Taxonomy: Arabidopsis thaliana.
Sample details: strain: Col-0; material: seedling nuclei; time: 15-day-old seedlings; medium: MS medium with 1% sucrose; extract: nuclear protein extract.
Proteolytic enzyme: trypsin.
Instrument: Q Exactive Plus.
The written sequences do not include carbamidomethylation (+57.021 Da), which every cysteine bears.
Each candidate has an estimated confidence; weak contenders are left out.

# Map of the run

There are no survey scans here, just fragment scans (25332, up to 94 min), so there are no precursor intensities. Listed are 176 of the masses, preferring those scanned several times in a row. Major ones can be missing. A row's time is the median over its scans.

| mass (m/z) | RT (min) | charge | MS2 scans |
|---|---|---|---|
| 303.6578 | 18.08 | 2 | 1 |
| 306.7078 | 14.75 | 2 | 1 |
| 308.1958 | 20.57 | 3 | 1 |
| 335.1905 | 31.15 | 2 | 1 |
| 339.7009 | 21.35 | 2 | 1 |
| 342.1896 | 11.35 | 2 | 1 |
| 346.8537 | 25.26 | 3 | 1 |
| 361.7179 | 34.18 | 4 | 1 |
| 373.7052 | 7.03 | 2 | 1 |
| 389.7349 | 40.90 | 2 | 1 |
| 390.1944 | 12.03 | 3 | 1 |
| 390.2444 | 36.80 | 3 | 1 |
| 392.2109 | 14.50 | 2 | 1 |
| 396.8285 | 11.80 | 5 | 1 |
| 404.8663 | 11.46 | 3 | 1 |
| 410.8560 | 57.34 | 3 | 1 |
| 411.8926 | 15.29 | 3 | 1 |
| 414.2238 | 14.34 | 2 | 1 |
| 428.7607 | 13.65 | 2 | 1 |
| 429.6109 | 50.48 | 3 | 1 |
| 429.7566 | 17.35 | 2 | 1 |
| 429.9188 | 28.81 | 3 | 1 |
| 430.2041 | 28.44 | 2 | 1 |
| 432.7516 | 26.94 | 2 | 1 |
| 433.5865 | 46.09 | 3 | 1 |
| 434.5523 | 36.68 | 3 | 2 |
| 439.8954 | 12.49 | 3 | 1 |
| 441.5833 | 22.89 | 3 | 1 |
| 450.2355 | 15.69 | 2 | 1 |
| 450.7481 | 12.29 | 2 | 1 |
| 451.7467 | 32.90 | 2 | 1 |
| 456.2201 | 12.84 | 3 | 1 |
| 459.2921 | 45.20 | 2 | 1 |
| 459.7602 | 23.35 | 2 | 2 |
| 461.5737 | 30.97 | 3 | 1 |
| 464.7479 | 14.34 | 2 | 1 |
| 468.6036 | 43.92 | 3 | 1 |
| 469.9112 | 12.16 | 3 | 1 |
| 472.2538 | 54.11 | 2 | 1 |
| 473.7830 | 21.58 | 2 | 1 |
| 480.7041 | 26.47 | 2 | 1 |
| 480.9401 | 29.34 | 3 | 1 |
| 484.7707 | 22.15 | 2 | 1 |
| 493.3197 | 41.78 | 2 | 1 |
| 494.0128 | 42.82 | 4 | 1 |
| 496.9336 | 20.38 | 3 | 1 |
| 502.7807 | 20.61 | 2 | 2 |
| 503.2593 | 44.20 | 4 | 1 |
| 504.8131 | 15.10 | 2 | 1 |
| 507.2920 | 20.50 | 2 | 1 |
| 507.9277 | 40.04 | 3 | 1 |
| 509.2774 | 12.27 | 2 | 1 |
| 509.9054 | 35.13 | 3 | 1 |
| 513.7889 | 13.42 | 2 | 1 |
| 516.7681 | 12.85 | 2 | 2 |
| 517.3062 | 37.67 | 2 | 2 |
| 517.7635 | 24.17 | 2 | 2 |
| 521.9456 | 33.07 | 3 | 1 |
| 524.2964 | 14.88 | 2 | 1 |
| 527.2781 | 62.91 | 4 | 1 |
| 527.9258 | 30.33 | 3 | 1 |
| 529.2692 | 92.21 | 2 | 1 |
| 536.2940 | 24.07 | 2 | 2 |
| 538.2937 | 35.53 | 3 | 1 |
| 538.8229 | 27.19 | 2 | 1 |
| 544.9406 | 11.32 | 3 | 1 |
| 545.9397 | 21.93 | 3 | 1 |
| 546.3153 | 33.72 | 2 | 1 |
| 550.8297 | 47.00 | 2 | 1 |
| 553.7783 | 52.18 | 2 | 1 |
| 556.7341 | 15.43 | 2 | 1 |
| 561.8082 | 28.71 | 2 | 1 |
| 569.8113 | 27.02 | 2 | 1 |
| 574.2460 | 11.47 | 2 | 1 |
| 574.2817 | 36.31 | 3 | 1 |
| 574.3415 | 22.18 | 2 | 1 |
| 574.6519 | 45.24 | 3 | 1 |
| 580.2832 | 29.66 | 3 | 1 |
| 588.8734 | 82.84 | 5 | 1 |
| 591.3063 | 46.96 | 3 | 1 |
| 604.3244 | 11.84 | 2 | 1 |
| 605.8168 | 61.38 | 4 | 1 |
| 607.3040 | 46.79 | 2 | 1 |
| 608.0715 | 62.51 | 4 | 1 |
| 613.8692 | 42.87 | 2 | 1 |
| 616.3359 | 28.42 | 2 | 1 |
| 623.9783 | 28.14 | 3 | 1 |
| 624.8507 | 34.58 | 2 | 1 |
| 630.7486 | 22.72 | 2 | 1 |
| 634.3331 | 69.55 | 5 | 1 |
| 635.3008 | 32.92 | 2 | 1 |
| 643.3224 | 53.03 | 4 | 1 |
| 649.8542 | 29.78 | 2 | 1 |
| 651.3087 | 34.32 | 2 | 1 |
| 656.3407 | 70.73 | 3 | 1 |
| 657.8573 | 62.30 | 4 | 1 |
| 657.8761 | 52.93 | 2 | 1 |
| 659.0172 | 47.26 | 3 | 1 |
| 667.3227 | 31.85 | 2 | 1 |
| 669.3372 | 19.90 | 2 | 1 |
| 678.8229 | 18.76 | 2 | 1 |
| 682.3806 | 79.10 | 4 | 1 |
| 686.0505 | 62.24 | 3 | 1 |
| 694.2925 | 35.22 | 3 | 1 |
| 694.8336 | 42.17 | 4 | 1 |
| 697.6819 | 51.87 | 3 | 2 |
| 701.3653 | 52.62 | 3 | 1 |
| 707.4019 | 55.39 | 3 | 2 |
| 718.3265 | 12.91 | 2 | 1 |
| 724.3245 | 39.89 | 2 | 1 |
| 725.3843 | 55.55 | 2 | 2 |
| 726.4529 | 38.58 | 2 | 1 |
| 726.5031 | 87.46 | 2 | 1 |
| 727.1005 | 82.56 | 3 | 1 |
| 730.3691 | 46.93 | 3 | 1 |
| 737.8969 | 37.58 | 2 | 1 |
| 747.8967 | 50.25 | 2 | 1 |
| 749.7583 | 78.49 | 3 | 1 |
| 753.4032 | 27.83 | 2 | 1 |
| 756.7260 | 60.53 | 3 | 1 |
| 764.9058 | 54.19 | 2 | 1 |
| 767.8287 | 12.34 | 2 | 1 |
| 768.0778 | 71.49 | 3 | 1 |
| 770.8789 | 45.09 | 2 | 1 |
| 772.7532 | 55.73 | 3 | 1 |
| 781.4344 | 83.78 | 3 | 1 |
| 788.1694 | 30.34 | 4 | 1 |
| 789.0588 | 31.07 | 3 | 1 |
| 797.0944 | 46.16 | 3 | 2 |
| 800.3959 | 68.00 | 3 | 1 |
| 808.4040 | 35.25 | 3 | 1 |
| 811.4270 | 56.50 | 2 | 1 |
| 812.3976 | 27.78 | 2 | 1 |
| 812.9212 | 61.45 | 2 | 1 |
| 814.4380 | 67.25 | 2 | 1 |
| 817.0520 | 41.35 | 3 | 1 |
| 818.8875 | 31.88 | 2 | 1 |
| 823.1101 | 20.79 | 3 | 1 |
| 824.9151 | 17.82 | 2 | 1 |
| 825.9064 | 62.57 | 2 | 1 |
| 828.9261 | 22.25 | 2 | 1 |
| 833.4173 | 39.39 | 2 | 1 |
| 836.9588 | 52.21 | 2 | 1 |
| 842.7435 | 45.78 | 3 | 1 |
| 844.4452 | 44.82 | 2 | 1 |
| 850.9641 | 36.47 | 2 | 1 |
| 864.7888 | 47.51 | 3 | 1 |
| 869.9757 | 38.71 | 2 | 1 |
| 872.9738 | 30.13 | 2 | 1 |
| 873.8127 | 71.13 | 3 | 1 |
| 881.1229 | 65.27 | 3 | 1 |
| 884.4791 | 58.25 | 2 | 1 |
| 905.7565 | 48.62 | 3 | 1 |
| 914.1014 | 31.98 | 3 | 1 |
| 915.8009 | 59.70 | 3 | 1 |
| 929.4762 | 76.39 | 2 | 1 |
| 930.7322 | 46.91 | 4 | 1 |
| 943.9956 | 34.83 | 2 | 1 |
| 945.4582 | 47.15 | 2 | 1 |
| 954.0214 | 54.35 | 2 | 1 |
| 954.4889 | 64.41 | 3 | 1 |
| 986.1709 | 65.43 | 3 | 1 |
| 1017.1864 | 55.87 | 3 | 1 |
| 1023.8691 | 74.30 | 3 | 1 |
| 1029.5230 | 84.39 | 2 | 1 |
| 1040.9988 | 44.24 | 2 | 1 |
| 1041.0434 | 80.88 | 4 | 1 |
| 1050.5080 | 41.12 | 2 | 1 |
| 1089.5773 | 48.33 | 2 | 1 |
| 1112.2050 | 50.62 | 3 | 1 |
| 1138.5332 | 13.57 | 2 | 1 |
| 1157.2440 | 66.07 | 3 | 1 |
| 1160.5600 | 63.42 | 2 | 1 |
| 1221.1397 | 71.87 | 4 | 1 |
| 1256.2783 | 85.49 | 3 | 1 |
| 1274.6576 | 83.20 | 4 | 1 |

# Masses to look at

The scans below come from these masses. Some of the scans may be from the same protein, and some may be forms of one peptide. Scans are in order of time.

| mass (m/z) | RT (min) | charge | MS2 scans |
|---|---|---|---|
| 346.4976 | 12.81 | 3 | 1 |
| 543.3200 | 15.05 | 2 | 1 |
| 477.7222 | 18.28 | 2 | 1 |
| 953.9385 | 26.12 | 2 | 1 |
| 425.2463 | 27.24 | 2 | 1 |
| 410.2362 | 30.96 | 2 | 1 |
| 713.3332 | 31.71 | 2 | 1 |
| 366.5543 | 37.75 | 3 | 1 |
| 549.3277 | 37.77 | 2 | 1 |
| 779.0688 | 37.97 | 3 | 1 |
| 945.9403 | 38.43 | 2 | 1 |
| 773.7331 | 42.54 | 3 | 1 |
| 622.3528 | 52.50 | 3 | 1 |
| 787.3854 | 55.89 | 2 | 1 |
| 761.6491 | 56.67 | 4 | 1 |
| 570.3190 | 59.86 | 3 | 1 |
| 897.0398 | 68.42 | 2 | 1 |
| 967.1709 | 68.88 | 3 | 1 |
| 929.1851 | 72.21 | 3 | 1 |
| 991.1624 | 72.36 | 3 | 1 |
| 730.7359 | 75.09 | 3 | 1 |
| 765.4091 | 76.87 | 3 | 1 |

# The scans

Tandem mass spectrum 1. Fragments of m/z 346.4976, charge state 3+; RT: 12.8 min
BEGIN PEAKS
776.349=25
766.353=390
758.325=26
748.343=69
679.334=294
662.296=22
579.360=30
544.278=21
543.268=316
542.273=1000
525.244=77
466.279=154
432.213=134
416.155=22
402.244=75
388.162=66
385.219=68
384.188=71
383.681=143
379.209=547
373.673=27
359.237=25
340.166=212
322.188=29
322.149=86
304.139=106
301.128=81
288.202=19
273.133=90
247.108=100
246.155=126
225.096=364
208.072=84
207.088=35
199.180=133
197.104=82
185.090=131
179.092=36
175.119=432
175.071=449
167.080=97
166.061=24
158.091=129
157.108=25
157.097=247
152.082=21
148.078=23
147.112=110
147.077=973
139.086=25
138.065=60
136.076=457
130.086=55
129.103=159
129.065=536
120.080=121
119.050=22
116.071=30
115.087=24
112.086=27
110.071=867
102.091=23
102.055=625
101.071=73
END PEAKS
Proposed peptides:
1) SSPSHYGFR | firm
Source protein: Probable pectate lyase 8 (At3g07010, Q9M8Z8)
Peak labels:
175.12 → y1
322.19 → y2
379.21 → y3
542.27 → y4
679.33 → y5
340.17 → y5^2
766.35 → y6
383.68 → y6^2
432.21 → y7^2
175.07 → b2
157.11 → y1-18
158.09 → y1-17
525.24 → y4-17
662.30 → y5-17
748.34 → y6-18
147.08 → a2
157.10 → SP-28 internal
167.08 → SP-18 internal
185.09 → SP internal
197.10 → SH-28 internal
207.09 → SH-18 internal
225.10 → SH internal
273.13 → HY-28 internal
301.13 → HY internal
304.14 → PSH-18 internal
322.15 → PSH internal
388.16 → SHY internal
110.07 → imm(H)
112.09 → imm(R-17)
120.08 → imm(F)
136.08 → imm(Y)
148.08 → a2 13C

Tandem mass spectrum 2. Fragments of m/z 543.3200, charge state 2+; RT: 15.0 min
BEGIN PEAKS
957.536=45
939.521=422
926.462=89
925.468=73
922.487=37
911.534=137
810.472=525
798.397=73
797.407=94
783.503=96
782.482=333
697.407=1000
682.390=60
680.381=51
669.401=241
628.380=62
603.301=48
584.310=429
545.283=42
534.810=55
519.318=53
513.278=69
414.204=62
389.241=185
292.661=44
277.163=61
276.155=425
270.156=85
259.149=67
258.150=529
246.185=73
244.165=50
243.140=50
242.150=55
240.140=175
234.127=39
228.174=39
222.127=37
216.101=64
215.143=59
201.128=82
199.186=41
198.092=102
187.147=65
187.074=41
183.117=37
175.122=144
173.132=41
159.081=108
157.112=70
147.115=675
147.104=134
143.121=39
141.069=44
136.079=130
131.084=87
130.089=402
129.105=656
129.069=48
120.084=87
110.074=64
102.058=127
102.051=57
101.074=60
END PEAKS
Proposed peptides:
1) RQEVAIIEK | firm
Source protein: Lysosomal Pro-X carboxypeptidase (At2g24280, A0A654EVN4)
Peak labels:
147.12 → y1
276.16 → y2
389.24 → y3
414.20 → b3
513.28 → b4
584.31 → b5
292.66 → b5^2
697.41 → b6
810.47 → b7
939.52 → b8
911.53 → y8-18
680.38 → b6-17
922.49 → b8-17
669.40 → a6
534.81 → parent-17^2

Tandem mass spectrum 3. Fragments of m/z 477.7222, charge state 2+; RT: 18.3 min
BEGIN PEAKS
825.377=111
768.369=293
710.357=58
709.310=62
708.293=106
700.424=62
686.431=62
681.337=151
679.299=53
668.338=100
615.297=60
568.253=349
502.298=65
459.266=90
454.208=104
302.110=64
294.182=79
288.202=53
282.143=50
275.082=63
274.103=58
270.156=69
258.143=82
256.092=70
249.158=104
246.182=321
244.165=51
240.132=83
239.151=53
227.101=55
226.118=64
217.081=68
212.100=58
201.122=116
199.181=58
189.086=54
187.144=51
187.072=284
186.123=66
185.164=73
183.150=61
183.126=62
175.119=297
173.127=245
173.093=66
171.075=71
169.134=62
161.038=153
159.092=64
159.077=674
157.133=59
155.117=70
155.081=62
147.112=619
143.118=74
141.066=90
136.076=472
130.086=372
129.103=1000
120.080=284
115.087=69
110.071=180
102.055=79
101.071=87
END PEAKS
Proposed peptides:
1) DASINCFK | firm
Source protein: Lysosomal Pro-X carboxypeptidase (At2g24280, A0A654EVN4)
Peak labels:
147.11 → y1
294.18 → y2
454.21 → y3
568.25 → y4
681.34 → y5
768.37 → y6
187.07 → b2
274.10 → b3
129.10 → y1-18
130.09 → y1-17
256.09 → b3-18
159.08 → a2
120.08 → imm(F)

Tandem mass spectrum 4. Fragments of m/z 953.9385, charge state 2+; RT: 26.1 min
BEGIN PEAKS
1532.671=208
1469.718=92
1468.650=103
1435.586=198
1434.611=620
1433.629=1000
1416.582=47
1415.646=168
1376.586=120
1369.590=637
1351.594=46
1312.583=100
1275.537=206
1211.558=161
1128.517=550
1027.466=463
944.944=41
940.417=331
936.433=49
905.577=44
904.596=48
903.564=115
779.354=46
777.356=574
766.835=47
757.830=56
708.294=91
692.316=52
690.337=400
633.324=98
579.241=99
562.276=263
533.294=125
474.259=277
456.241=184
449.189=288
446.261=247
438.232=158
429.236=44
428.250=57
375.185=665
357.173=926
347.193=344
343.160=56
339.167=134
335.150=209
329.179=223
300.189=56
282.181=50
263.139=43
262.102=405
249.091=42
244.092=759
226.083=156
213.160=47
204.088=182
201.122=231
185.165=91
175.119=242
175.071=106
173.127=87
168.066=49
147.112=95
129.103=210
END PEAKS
Proposed peptides:
1) SSSLVGTM(+15.99)TSYSGALNCR | firm
Source protein: Probable pectate lyase 8 (At3g07010, Q9M8Z8)
Peak labels:
175.12 → y1
335.15 → y2
449.19 → y3
562.28 → y4
633.32 → y5
690.34 → y6
777.36 → y7
940.42 → y8
1027.47 → y9
1128.52 → y10
1275.54 → y11
1376.59 → y12
1433.63 → y13
1532.67 → y14
766.84 → y14^2
175.07 → b2
262.10 → b3
375.19 → b4
474.26 → b5
779.35 → b8
1312.58 → y12-64
1416.58 → y13-17
708.29 → y13-18^2
757.83 → y14-18^2
244.09 → b3-18
357.17 → b4-18
456.24 → b5-18
347.19 → a4
446.26 → a5
944.94 → parent-18^2
173.13 → SL-28 internal
185.17 → LV-28 internal
201.12 → SL internal
213.16 → LV internal
249.09 → TM(+15.99) internal
282.18 → SLV-18 internal
300.19 → SLV internal
329.18 → SGAL internal

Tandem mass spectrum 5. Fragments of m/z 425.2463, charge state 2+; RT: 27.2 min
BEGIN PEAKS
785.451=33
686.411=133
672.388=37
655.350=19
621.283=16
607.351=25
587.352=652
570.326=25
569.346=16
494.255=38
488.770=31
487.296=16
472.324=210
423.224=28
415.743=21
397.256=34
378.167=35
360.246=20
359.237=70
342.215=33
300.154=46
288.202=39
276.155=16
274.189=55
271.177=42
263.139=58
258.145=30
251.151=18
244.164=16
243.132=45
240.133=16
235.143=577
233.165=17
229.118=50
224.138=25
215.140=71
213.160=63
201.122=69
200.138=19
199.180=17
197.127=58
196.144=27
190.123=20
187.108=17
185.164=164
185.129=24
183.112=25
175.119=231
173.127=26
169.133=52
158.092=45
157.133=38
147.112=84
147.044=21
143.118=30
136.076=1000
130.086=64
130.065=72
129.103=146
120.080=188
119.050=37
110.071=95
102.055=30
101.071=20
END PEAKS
Proposed peptides:
1) YVDLALR | firm
Source protein: Leucine-rich repeat receptor protein kinase HPCA1 (HPCA1, Q8GZ99)
Peak labels:
175.12 → y1
288.20 → y2
359.24 → y3
472.32 → y4
587.35 → y5
686.41 → y6
263.14 → b2
378.17 → b3
158.09 → y1-17
271.18 → y2-17
342.22 → y3-17
569.35 → y5-18
570.33 → y5-17
235.14 → a2
157.13 → LA-28 internal
185.13 → LA internal
201.12 → DL-28 internal
229.12 → DL internal
300.15 → DLA internal
136.08 → imm(Y)

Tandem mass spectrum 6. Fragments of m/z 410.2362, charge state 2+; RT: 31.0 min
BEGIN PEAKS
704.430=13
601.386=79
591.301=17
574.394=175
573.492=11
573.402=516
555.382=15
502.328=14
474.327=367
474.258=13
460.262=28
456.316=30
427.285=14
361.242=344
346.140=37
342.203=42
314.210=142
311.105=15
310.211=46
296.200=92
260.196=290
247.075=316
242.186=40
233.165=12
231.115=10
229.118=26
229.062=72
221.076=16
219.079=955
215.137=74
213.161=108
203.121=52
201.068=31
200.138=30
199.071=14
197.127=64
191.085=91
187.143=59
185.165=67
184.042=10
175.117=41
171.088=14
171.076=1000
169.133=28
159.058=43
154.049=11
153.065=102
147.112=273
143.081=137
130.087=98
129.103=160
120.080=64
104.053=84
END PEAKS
Proposed peptides:
1) DMVITLK | firm
Source protein: Probable pectate lyase 8 (At3g07010, Q9M8Z8) (or a close relative)
Peak labels:
147.11 → y1
260.20 → y2
361.24 → y3
474.33 → y4
573.40 → y5
704.43 → y6
247.08 → b2
346.14 → b3
129.10 → y1-18
130.09 → y1-17
242.19 → y2-18
456.32 → y4-18
555.38 → y5-18
229.06 → b2-18
219.08 → a2
185.17 → VI-28 internal
187.14 → IT-28 internal
197.13 → IT-18 internal
203.12 → MV-28 internal
213.16 → VI internal
215.14 → IT internal
231.12 → MV internal
104.05 → imm(M)

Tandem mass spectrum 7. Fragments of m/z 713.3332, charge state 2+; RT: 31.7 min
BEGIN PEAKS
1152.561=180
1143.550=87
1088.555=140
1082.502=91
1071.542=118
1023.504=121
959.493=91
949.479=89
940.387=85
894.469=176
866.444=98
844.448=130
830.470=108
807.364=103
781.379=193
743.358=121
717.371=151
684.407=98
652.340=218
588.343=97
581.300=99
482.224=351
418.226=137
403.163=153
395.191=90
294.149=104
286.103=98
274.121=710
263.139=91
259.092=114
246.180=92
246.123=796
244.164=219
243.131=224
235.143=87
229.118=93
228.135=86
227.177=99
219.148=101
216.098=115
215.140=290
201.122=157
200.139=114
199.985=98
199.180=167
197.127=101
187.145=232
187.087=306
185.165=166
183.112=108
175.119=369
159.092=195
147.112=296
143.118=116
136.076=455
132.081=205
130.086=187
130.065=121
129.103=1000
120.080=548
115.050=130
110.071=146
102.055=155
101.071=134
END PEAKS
Proposed peptides:
1) SWEELEAVSTM(+15.99)K | firm
Source protein: Lysosomal Pro-X carboxypeptidase (At2g24280, A0A654EVN4)
Peak labels:
147.11 → y1
294.15 → y2
395.19 → y3
482.22 → y4
581.30 → y5
652.34 → y6
781.38 → y7
894.47 → y8
1023.50 → y9
1152.56 → y10
274.12 → b2
403.16 → b3
129.10 → y1-18
130.09 → y1-17
830.47 → y8-64
1088.56 → y10-64
246.12 → a2
102.06 → imm(E)
159.09 → imm(W)

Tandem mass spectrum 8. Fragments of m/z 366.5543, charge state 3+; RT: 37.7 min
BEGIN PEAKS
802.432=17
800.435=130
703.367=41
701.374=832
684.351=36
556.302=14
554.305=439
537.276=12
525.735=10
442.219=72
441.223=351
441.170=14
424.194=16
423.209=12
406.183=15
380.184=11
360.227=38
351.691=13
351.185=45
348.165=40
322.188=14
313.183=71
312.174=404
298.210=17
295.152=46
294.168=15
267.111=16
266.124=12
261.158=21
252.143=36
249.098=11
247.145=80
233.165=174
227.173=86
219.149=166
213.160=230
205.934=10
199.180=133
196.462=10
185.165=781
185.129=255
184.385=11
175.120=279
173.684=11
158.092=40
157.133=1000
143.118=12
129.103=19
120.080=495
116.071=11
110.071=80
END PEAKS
Proposed peptides:
1) ALLVFIEHR | firm
Source protein: Lysosomal Pro-X carboxypeptidase (At2g24280, A0A654EVN4)
Peak labels:
175.12 → y1
312.17 → y2
441.22 → y3
554.31 → y4
701.37 → y5
351.19 → y5^2
800.44 → y6
185.13 → b2
298.21 → b3
158.09 → y1-17
294.17 → y2-18
295.15 → y2-17
423.21 → y3-18
424.19 → y3-17
537.28 → y4-17
684.35 → y5-17
157.13 → a2
185.17 → LV-28 internal
213.16 → LV internal
219.15 → VF-28 internal
233.17 → FI-28 internal
247.15 → VF internal
249.10 → EH-18 internal
261.16 → FI internal
267.11 → EH internal
360.23 → LVF internal
110.07 → imm(H)
120.08 → imm(F)

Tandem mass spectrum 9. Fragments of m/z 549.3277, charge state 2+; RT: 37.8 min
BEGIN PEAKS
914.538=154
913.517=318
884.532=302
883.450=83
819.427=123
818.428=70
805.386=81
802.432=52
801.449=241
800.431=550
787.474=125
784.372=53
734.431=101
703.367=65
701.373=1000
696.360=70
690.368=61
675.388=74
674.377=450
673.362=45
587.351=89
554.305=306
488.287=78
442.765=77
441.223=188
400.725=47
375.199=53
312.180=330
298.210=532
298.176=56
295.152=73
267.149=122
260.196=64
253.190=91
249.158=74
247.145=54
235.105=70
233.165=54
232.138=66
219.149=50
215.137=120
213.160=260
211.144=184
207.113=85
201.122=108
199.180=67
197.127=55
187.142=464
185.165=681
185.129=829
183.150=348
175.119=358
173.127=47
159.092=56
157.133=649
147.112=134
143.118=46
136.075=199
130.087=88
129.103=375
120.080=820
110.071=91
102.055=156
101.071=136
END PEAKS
The same neutral mass as scan 8, at another charge and at about the same time. The peaks in common include scan 8's b2, b3, y1, y2, y3, y4, y5 and y6.
Proposed peptides:
1) ALLVFIEHR | firm
Source protein: Lysosomal Pro-X carboxypeptidase (At2g24280, A0A654EVN4)
Peak labels:
175.12 → y1
312.18 → y2
441.22 → y3
554.31 → y4
701.37 → y5
800.43 → y6
400.73 → y6^2
913.52 → y7
185.13 → b2
298.21 → b3
295.15 → y2-17
157.13 → a2
185.17 → LV-28 internal
213.16 → LV internal
219.15 → VF-28 internal
247.15 → VF internal
102.06 → imm(E)
110.07 → imm(H)
120.08 → imm(F)

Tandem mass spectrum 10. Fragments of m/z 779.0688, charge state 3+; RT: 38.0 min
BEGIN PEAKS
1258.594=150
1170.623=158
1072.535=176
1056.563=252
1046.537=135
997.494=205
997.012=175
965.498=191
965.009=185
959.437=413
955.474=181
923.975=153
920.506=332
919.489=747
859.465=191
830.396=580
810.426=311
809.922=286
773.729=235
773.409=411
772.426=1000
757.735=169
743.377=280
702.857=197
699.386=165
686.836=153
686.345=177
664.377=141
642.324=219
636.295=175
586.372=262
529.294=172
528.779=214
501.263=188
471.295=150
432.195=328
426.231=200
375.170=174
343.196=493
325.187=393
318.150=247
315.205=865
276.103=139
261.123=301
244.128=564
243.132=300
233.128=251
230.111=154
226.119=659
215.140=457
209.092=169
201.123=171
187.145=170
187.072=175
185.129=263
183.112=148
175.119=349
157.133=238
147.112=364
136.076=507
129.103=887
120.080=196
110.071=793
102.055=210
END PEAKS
Proposed peptides:
1) DKVM(+15.99)QVTIAYNHFGEGLIQR | firm
Source protein: Probable pectate lyase 8 (At3g07010, Q9M8Z8) (or a close relative)
Peak labels:
175.12 → y1
586.37 → y5
772.43 → y7
919.49 → y8
1056.56 → y9
528.78 → y9^2
1170.62 → y10
702.86 → y12^2
809.92 → y14^2
859.47 → y15^2
997.01 → y17^2
1046.54 → y18^2
244.13 → b2
343.20 → b3
965.01 → y17-64^2
226.12 → b2-18
325.19 → b3-18
1072.54 → b19-17^2
315.21 → a3
757.74 → parent-64^3
157.13 → IA-28 internal
183.11 → VT-18 internal
185.13 → IA internal
187.07 → GE internal
187.15 → TI-28 internal
201.12 → VT internal
215.14 → TI internal
276.10 → M(+15.99)Q internal
375.17 → VM(+15.99)Q internal
102.06 → imm(E)
110.07 → imm(H)
120.08 → imm(F)
136.08 → imm(Y)
810.43 → y14^2 13C
Probable co-eluting peptide: M(+15.99)GINPIMM(+15.99)SAGELESGNAGEPAK [z=3] - y1 147.11, b3 318.15, b4 432.20, y7 686.35, y13 1258.59

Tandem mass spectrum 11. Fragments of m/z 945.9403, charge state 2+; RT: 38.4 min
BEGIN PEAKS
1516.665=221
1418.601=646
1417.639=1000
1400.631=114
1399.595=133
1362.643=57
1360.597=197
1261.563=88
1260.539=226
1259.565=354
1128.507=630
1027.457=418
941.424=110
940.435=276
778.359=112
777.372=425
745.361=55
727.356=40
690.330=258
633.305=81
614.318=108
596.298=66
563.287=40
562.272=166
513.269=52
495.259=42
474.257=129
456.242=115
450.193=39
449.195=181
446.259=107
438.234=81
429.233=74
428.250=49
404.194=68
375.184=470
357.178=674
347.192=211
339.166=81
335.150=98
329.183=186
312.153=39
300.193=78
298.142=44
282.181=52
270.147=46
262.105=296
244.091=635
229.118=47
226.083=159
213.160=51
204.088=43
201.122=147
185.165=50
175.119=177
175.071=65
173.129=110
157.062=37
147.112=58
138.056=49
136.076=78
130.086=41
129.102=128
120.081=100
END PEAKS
Against scan 4, this peptide measures about 16.00 Da lighter. Shared peaks include that scan's y2, y3, y4, y6, y7, y8, y9 and y10. Moved by the same mass: scan 4's y11 to 1259.57, y12 to 1360.60, y13 to 1417.64, y14 to 1516.67.
Proposed peptides:
1) SSSLVGTMTSYSGALNCR | firm
Source protein: Probable pectate lyase 8 (At3g07010, Q9M8Z8)
Peak labels:
175.12 → y1
335.15 → y2
449.20 → y3
562.27 → y4
633.31 → y5
690.33 → y6
777.37 → y7
940.44 → y8
1027.46 → y9
1128.51 → y10
1259.57 → y11
1360.60 → y12
1417.64 → y13
1516.67 → y14
175.07 → b2
262.11 → b3
375.18 → b4
474.26 → b5
1399.60 → y13-18
157.06 → b2-18
244.09 → b3-18
357.18 → b4-18
456.24 → b5-18
513.27 → b6-18
614.32 → b7-18
745.36 → b8-18
347.19 → a4
446.26 → a5
173.13 → SL-28 internal
185.17 → LV-28 internal
201.12 → SL internal
213.16 → LV internal
282.18 → SLV-18 internal
300.19 → SLV internal
329.18 → SGAL internal
136.08 → imm(Y)

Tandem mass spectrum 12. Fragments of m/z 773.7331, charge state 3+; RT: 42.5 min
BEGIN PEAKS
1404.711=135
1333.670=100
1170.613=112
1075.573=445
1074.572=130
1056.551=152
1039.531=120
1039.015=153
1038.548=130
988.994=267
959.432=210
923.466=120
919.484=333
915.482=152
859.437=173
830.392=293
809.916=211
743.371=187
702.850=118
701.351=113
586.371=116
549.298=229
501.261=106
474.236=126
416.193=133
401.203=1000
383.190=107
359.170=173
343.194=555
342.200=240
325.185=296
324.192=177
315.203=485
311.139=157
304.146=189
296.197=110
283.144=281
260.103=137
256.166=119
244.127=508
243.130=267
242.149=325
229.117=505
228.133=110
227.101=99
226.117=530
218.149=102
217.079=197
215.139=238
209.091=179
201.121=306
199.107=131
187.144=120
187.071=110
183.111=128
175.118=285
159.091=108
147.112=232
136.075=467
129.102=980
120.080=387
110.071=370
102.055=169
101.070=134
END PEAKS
Compared with scan 10, this peptide measures about 16.01 Da lighter. Shared peaks include scan 10's b3, y1, y5, y8, y9, y10, y12^2 and y14^2. Shifted by that mass, divided by the ion's charge: that scan's y17^2 to 988.99, y18^2 to 1038.55.
Proposed peptides:
1) DKVMQVTIAYNHFGEGLIQR | firm
Source protein: Probable pectate lyase 8 (At3g07010, Q9M8Z8) (or a close relative)
Peak labels:
175.12 → y1
586.37 → y5
919.48 → y8
1056.55 → y9
1170.61 → y10
1333.67 → y11
1404.71 → y12
702.85 → y12^2
809.92 → y14^2
859.44 → y15^2
923.47 → y16^2
988.99 → y17^2
1038.55 → y18^2
244.13 → b2
343.19 → b3
474.24 → b4
701.35 → b6
915.48 → b8
1039.53 → y9-17
226.12 → b2-18
227.10 → b2-17
325.19 → b3-18
315.20 → a3
183.11 → VT-18 internal
187.07 → GE internal
187.14 → TI-28 internal
201.12 → VT internal
215.14 → TI internal
228.13 → QV internal
242.15 → IQ internal
260.10 → MQ internal
359.17 → VMQ internal
101.07 → imm(Q)
102.06 → imm(E)
110.07 → imm(H)
120.08 → imm(F)
136.08 → imm(Y)
Probable co-eluting peptide: MGINPIMM(+15.99)SAGELESGNAGEPAK [z=3] - y1 147.11, y2 218.15, b4 416.19, y5 501.26, y9 830.39, y10 959.43

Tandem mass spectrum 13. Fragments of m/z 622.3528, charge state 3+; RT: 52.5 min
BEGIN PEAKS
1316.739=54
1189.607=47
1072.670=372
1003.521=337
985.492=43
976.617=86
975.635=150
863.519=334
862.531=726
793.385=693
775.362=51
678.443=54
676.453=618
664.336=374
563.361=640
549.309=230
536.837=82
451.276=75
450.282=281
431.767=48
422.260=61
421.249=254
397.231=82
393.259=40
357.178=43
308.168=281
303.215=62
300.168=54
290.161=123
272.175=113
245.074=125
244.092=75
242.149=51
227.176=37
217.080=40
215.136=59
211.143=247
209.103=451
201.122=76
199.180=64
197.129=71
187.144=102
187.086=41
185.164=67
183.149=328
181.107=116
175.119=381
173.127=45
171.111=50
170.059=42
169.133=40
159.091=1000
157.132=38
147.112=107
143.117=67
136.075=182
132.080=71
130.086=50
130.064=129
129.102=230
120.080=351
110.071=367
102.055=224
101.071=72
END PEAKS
Proposed peptides:
1) HAVIQDEPLWIIFKR | firm
Source protein: Probable pectate lyase 8 (At3g07010, Q9M8Z8)
Peak labels:
175.12 → y1
303.22 → y2
450.28 → y3
563.36 → y4
676.45 → y5
862.53 → y6
431.77 → y6^2
1072.67 → y8
536.84 → y8^2
1316.74 → y10
209.10 → b2
308.17 → b3
421.25 → b4
549.31 → b5
664.34 → b6
793.39 → b7
1003.52 → b9
1189.61 → b10
290.16 → b3-18
775.36 → b7-18
985.49 → b9-18
181.11 → a2
393.26 → a4
143.12 → AV-28 internal
171.11 → AV internal
183.15 → PL-28 internal
199.18 → II-28 internal
211.14 → PL internal
227.18 → II internal
242.15 → IQ internal
244.09 → QD internal
272.18 → LW-28 internal
300.17 → LW internal
357.18 → IQD internal
101.07 → imm(Q)
102.06 → imm(E)
110.07 → imm(H)
120.08 → imm(F)
159.09 → imm(W)

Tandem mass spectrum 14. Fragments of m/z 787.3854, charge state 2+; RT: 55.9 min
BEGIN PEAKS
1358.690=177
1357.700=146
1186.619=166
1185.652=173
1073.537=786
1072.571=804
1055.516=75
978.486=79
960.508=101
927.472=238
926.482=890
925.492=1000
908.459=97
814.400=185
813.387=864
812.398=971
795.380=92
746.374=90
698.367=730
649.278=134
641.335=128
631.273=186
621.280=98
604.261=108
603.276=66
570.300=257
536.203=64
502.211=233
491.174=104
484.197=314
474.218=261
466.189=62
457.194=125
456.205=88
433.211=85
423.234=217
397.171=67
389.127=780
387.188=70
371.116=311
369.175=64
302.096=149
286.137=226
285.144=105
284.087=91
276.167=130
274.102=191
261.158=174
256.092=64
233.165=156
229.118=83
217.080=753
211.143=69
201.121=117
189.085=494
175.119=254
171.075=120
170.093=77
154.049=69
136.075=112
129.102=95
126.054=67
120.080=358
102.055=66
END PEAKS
Proposed peptides:
1) SEGDLFLNGAFFTR | firm
Source protein: Probable pectate lyase 8 (At3g07010, Q9M8Z8) (or a close relative)
Peak labels:
175.12 → y1
276.17 → y2
423.23 → y3
570.30 → y4
641.34 → y5
698.37 → y6
812.40 → y7
925.49 → y8
1072.57 → y9
1185.65 → y10
1357.70 → y12
217.08 → b2
274.10 → b3
389.13 → b4
502.21 → b5
649.28 → b6
795.38 → y7-17
908.46 → y8-17
1055.52 → y9-17
256.09 → b3-18
371.12 → b4-18
484.20 → b5-18
631.27 → b6-18
189.09 → a2
474.22 → a5
201.12 → DL-28 internal
229.12 → DL internal
233.17 → LF-28 internal
261.16 → LF internal
284.09 → EGD-18 internal
286.14 → GDL internal
302.10 → EGD internal
102.06 → imm(E)
120.08 → imm(F)

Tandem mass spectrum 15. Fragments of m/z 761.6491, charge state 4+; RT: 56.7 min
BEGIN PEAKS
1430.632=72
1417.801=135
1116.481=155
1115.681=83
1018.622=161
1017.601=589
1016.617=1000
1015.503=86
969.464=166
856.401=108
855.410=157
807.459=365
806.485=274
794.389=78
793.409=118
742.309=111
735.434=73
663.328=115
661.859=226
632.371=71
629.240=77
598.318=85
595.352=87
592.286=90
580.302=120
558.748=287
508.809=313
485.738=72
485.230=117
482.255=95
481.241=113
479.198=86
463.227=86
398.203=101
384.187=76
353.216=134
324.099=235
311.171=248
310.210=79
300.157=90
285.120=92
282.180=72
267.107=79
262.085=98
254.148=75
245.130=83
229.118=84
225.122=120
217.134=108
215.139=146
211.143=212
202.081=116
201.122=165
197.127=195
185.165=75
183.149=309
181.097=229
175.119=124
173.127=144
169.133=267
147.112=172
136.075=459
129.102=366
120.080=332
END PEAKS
Proposed peptides:
1) YCPHALINM(+15.99)ISNPVNSTVPIAAEIFKK | good
Source protein: Malate dehydrogenase 1, mitochondrial (At1g53240, Q9ZP06)
Peak labels:
147.11 → y1
735.43 → y6
806.49 → y7
1016.62 → y9
508.81 → y9^2
1115.68 → y10
1417.80 → y13
807.46 → y15^2
324.10 → b2
629.24 → b5
855.41 → b7
969.46 → b8
485.23 → b8^2
1116.48 → b9
558.75 → b9^2
1430.63 → b12
129.10 → y1-18
169.13 → PV-28 internal
173.13 → IS-28 internal
183.15 → PI-28 internal
197.13 → PV internal
201.12 → IS internal
202.08 → SN internal
211.14 → PI internal
262.09 → NM(+15.99) internal
282.18 → PIA internal
310.21 → VPI internal
311.17 → NPV internal
353.22 → PIAA internal
398.20 → SNPV internal
482.26 → PIAAE internal
598.32 → PVNSTV internal
120.08 → imm(F)
136.08 → imm(Y)

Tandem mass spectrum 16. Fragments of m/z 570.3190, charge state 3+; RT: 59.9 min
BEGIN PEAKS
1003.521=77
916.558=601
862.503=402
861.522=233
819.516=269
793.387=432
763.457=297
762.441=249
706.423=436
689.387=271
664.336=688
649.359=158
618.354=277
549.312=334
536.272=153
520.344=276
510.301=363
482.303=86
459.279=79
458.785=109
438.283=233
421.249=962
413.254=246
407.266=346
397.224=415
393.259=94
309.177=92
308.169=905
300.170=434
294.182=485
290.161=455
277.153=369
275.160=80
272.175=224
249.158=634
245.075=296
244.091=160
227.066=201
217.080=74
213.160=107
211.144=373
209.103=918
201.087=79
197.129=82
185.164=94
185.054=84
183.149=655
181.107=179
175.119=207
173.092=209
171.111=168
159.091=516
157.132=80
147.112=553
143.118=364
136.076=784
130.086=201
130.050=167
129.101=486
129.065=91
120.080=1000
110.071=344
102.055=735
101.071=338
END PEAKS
Against scan 13, this peptide measures about 156.10 Da lighter. Shared peaks include scan 13's b2, b3, b4, b5, b6, b7 and b9. Shifted by that mass: scan 13's y2 to 147.11 (y1 here), y3 to 294.18 (y2 here), y4 to 407.27 (y3 here), y5 to 520.34 (y4 here), y6 to 706.42 (y5 here).
Proposed peptides:
1) HAVIQDEPLWIIFK | firm
Source protein: Probable pectate lyase 8 (At3g07010, Q9M8Z8)
Peak labels:
147.11 → y1
294.18 → y2
407.27 → y3
520.34 → y4
706.42 → y5
819.52 → y6
916.56 → y7
458.79 → y7^2
209.10 → b2
308.17 → b3
421.25 → b4
549.31 → b5
275.16 → b5^2
664.34 → b6
793.39 → b7
1003.52 → b9
129.10 → y1-18
130.09 → y1-17
277.15 → y2-17
290.16 → b3-18
181.11 → a2
393.26 → a4
143.12 → AV-28 internal
171.11 → AV internal
183.15 → PL-28 internal
185.16 → VI-28 internal
211.14 → PL internal
213.16 → VI internal
217.08 → DE-28 internal
227.07 → DE-18 internal
244.09 → QD internal
245.08 → DE internal
272.18 → LW-28 internal
300.17 → LW internal
397.22 → PLW internal
413.25 → LWI internal
101.07 → imm(Q)
102.06 → imm(E)
110.07 → imm(H)
120.08 → imm(F)
159.09 → imm(W)

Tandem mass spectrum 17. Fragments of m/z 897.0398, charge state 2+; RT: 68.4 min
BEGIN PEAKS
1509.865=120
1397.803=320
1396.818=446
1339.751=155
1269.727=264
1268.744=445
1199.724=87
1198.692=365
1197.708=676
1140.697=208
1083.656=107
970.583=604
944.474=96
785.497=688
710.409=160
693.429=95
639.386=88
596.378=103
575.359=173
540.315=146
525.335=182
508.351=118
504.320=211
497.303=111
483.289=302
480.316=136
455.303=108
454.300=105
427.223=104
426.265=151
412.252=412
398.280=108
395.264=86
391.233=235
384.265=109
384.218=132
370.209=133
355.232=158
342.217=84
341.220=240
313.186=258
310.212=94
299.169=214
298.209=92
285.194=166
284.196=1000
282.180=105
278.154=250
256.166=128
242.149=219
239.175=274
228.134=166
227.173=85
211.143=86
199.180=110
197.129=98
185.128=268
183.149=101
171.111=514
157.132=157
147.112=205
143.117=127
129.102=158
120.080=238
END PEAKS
Proposed peptides:
1) VAILGAAGGIGQPLALLMK | firm
Source protein: Malate dehydrogenase 1, mitochondrial (At1g53240, Q9ZP06)
Peak labels:
147.11 → y1
278.15 → y2
391.23 → y3
504.32 → y4
575.36 → y5
785.50 → y7
970.58 → y9
1083.66 → y10
1140.70 → y11
1197.71 → y12
1268.74 → y13
1339.75 → y14
1396.82 → y15
1509.87 → y16
171.11 → b2
284.20 → b3
454.30 → b5
525.34 → b6
596.38 → b7
710.41 → b9
129.10 → y1-18
143.12 → a2
157.13 → AI-28 internal
183.15 → PL-28 internal
185.13 → AI internal
199.18 → IL-28 internal
211.14 → PL internal
227.17 → IL internal
228.13 → GGI internal
242.15 → LGA internal
282.18 → PLA internal
298.21 → AIL internal
299.17 → IGQ internal
313.19 → LGAA internal
355.23 → AILG internal
395.26 → PLAL internal
508.35 → PLALL internal
639.39 → PLALLM internal

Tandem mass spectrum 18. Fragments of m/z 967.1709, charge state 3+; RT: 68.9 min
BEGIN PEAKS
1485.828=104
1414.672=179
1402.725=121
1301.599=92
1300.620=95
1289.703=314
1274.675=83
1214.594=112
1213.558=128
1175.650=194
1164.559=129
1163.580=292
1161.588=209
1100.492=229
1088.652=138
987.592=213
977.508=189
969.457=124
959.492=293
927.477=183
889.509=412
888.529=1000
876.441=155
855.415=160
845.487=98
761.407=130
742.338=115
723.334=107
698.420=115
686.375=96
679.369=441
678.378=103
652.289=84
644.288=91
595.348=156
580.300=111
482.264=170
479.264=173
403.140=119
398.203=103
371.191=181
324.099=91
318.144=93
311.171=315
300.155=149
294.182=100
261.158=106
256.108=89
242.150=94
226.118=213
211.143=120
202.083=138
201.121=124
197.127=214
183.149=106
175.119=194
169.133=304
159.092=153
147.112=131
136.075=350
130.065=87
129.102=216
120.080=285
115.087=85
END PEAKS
Relative to scan 15, this peptide measures about 144.08 Da lighter. The peaks in common include that scan's b2, b7, b8 and y1.
Proposed peptides:
1) YCPHALINMISNPVNSTVPIAAEIFK | firm
Source protein: Malate dehydrogenase 1, mitochondrial (At1g53240, Q9ZP06)
Peak labels:
147.11 → y1
294.18 → y2
678.38 → y6
888.53 → y8
987.59 → y9
1088.65 → y10
1175.65 → y11
1289.70 → y12
1485.83 → y14
324.10 → b2
742.34 → b6
855.42 → b7
969.46 → b8
1100.49 → b9
1300.62 → b11
1414.67 → b12
129.10 → y1-18
686.38 → y13-17^2
403.14 → b3-18
311.17 → NPV internal
398.20 → SNPV internal
120.08 → imm(F)
136.08 → imm(Y)

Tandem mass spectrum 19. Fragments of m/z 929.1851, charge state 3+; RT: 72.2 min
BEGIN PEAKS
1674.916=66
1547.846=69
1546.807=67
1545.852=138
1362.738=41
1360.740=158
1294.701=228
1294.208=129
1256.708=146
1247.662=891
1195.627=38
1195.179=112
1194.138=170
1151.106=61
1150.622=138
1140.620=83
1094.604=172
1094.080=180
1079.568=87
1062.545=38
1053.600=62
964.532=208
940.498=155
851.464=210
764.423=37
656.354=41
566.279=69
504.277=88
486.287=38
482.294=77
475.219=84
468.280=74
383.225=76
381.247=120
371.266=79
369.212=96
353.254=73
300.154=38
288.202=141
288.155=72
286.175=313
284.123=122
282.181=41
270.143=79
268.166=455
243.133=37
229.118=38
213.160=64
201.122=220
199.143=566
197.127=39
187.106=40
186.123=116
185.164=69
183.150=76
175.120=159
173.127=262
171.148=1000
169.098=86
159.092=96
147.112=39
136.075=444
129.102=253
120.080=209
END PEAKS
Proposed peptides:
1) VVSISLGNLDLEGKLPADISFLSELR | firm
Source protein: Leucine-rich repeat receptor protein kinase HPCA1 (HPCA1, Q8GZ99)
Peak labels:
175.12 → y1
288.20 → y2
504.28 → y4
764.42 → y6
851.46 → y7
964.53 → y8
1079.57 → y9
1150.62 → y10
1247.66 → y11
1360.74 → y12
1545.85 → y14
1674.92 → y15
1094.08 → y20^2
1194.14 → y22^2
1294.21 → y24^2
199.14 → b2
286.18 → b3
486.29 → b5
1062.55 → y9-17
268.17 → b3-18
381.25 → b4-18
468.28 → b5-18
1094.60 → b11-17
171.15 → a2
169.10 → PA internal
173.13 → SI-28 internal
186.12 → GK internal
187.11 → VS internal
201.12 → SI internal
229.12 → LD internal
243.13 → LE internal
270.14 → SIS-18 internal
282.18 → LPA internal
284.12 → PAD internal
288.16 → SIS internal
300.15 → LEG internal
120.08 → imm(F)
1294.70 → y24^2 13C

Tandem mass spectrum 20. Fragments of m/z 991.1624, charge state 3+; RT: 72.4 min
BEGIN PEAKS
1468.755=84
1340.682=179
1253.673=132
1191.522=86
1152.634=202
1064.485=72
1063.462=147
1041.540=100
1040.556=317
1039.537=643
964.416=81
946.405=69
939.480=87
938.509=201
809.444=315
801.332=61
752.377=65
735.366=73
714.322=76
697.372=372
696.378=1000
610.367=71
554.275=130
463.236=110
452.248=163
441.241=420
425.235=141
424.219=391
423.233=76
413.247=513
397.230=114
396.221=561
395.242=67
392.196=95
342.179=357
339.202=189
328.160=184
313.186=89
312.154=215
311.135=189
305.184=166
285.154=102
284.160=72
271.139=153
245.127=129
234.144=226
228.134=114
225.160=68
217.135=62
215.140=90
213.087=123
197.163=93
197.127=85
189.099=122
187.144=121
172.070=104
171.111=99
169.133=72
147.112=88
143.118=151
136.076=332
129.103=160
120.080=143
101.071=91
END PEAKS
Proposed peptides:
1) GLNGVPDVIECSYVQSTITELPFFASK | firm
Source protein: Malate dehydrogenase 1, mitochondrial (At1g53240, Q9ZP06)
Peak labels:
147.11 → y1
234.14 → y2
305.18 → y3
452.25 → y4
696.38 → y6
809.44 → y7
938.51 → y8
1039.54 → y9
1152.63 → y10
1253.67 → y11
1468.76 → y13
171.11 → b2
285.15 → b3
342.18 → b4
441.24 → b5
129.10 → y1-18
396.22 → y7-18^2
423.23 → b5-18
424.22 → b5-17
735.37 → b8-17
143.12 → a2
413.25 → a5
169.13 → VP-28 internal
172.07 → NG internal
187.14 → TI-28 internal
197.13 → VP internal
213.09 → PD internal
215.14 → TI internal
228.13 → LN internal
245.13 → PF internal
271.14 → NGV internal
312.15 → VPD internal
392.20 → PFF internal
425.24 → PDVI internal
463.24 → PFFA internal
101.07 → imm(Q)
120.08 → imm(F)
136.08 → imm(Y)

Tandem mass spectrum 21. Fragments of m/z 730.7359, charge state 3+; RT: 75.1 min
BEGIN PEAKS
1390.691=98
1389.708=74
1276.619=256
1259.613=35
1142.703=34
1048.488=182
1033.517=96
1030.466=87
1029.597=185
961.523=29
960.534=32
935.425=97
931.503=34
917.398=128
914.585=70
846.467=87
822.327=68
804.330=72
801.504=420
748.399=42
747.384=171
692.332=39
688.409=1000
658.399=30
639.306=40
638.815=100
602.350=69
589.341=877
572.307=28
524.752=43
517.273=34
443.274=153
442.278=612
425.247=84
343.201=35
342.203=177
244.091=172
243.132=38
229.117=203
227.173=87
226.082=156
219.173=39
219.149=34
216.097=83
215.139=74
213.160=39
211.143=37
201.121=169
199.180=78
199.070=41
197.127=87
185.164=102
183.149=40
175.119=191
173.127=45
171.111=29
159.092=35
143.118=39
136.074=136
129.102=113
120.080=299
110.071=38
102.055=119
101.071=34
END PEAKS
Proposed peptides:
1) ENPTDHQLLIDLLVFPLGR | firm
Source protein: Leucine-rich repeat receptor protein kinase HPCA1 (HPCA1, Q8GZ99)
Peak labels:
175.12 → y1
442.28 → y4
589.34 → y5
688.41 → y6
801.50 → y7
914.59 → y8
1029.60 → y9
1142.70 → y10
244.09 → b2
822.33 → b7
935.43 → b8
1048.49 → b9
524.75 → b9^2
1276.62 → b11
638.82 → b11^2
1389.71 → b12
425.25 → y4-17
226.08 → b2-18
804.33 → b7-18
917.40 → b8-18
1259.61 → b11-17
102.06 → a1
216.10 → a2
143.12 → LG-28 internal
171.11 → LG internal
183.15 → PL-28 internal
185.16 → LV-28 internal
201.12 → ID-28 internal
211.14 → PL internal
213.16 → LV internal
229.12 → ID internal
342.20 → LID internal
692.33 → PTDHQL internal
101.07 → imm(Q)
110.07 → imm(H)
120.08 → imm(F)

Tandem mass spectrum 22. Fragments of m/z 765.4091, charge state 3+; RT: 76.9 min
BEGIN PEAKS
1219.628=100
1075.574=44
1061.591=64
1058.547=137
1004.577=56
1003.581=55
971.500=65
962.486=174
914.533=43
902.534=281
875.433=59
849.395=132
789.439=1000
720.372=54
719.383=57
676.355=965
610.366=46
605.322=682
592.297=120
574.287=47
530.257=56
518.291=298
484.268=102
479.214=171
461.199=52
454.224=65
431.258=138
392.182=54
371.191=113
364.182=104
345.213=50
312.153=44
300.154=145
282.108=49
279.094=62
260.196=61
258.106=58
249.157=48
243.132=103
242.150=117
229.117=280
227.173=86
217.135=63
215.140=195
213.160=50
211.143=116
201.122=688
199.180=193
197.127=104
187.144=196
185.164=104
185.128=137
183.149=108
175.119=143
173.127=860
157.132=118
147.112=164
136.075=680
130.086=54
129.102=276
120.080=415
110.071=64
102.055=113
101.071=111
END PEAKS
Proposed peptides:
1) SLYDLQELLDTTIIASSGNLK | firm
Source protein: Leucine-rich repeat receptor protein kinase HPCA1 (HPCA1, Q8GZ99)
Peak labels:
147.11 → y1
260.20 → y2
431.26 → y4
518.29 → y5
605.32 → y6
676.36 → y7
789.44 → y8
902.53 → y9
1003.58 → y10
201.12 → b2
364.18 → b3
479.21 → b4
592.30 → b5
849.40 → b7
962.49 → b8
1075.57 → b9
129.10 → y1-18
130.09 → y1-17
461.20 → b4-18
574.29 → b5-18
1058.55 → b9-17
173.13 → a2
157.13 → IA-28 internal
185.13 → IA internal
199.18 → LL-28 internal
227.17 → LL internal
229.12 → DL internal
242.15 → LQ internal
243.13 → EL internal
258.11 → QE internal
279.09 → YD internal
371.19 → LQE internal
392.18 → LYD internal
101.07 → imm(Q)
102.06 → imm(E)
136.08 → imm(Y)
1004.58 → y10 13C

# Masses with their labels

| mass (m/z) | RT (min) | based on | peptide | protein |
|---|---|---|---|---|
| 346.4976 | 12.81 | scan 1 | SSPSHYGFR | At3g07010 |
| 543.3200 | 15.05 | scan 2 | RQEVAIIEK | Lysosomal Pro-X carboxypeptidase (A0A654EVN4) |
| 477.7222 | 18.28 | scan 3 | DASINCFK | Lysosomal Pro-X carboxypeptidase (A0A654EVN4) |
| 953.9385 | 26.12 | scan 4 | SSSLVGTM(+15.99)TSYSGALNCR | At3g07010 |
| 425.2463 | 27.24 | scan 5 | YVDLALR | HPCA1 |
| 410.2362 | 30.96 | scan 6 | DMVITLK | At3g07010 (or a close relative) |
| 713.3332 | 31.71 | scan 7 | SWEELEAVSTM(+15.99)K | Lysosomal Pro-X carboxypeptidase (A0A654EVN4) |
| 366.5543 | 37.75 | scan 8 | ALLVFIEHR | Lysosomal Pro-X carboxypeptidase (A0A654EVN4) |
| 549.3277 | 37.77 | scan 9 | ALLVFIEHR | Lysosomal Pro-X carboxypeptidase (A0A654EVN4) |
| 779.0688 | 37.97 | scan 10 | DKVM(+15.99)QVTIAYNHFGEGLIQR | At3g07010 (or a close relative) |
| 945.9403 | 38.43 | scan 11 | SSSLVGTMTSYSGALNCR | At3g07010 |
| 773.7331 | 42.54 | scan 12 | DKVMQVTIAYNHFGEGLIQR | At3g07010 (or a close relative) |
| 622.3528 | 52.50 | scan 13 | HAVIQDEPLWIIFKR | At3g07010 |
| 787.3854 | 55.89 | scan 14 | SEGDLFLNGAFFTR | At3g07010 (or a close relative) |
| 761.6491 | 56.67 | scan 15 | YCPHALINM(+15.99)ISNPVNSTVPIAAEIFKK | At1g53240 |
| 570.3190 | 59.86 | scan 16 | HAVIQDEPLWIIFK | At3g07010 |
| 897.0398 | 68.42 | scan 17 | VAILGAAGGIGQPLALLMK | At1g53240 |
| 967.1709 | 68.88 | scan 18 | YCPHALINMISNPVNSTVPIAAEIFK | At1g53240 |
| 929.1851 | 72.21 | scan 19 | VVSISLGNLDLEGKLPADISFLSELR | HPCA1 |
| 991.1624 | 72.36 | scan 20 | GLNGVPDVIECSYVQSTITELPFFASK | At1g53240 |
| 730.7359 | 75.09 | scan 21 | ENPTDHQLLIDLLVFPLGR | HPCA1 |
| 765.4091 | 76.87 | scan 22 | SLYDLQELLDTTIIASSGNLK | HPCA1 |

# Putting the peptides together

- Scans 1, 4, 6, 10, 11, 12, 13, 14 and 16: 7 peptides of Probable pectate lyase 8 (At3g07010, Q9M8Z8). These scans cover residues 127-148, 202-210, 275-294, 362-375 and 394-411 of its 416 residues. 3 of the peptides could also come from a close relative.
- Scans 2, 3, 7, 8 and 9: 4 peptides of Lysosomal Pro-X carboxypeptidase (At2g24280, A0A654EVN4). These scans cover residues 114-122, 226-233, 238-249 and 473-481 of its 494 residues.
- Scans 5, 19, 21 and 22: 4 peptides of Leucine-rich repeat receptor protein kinase HPCA1 (HPCA1, Q8GZ99). These scans cover residues 67-92, 488-506, 851-871 and 876-882 of its 953 residues.
- Scans 15, 17, 18 and 20: 4 peptides of Malate dehydrogenase 1, mitochondrial (At1g53240, Q9ZP06). These scans cover residues 32-50, 136-162 and 270-296 of its 341 residues.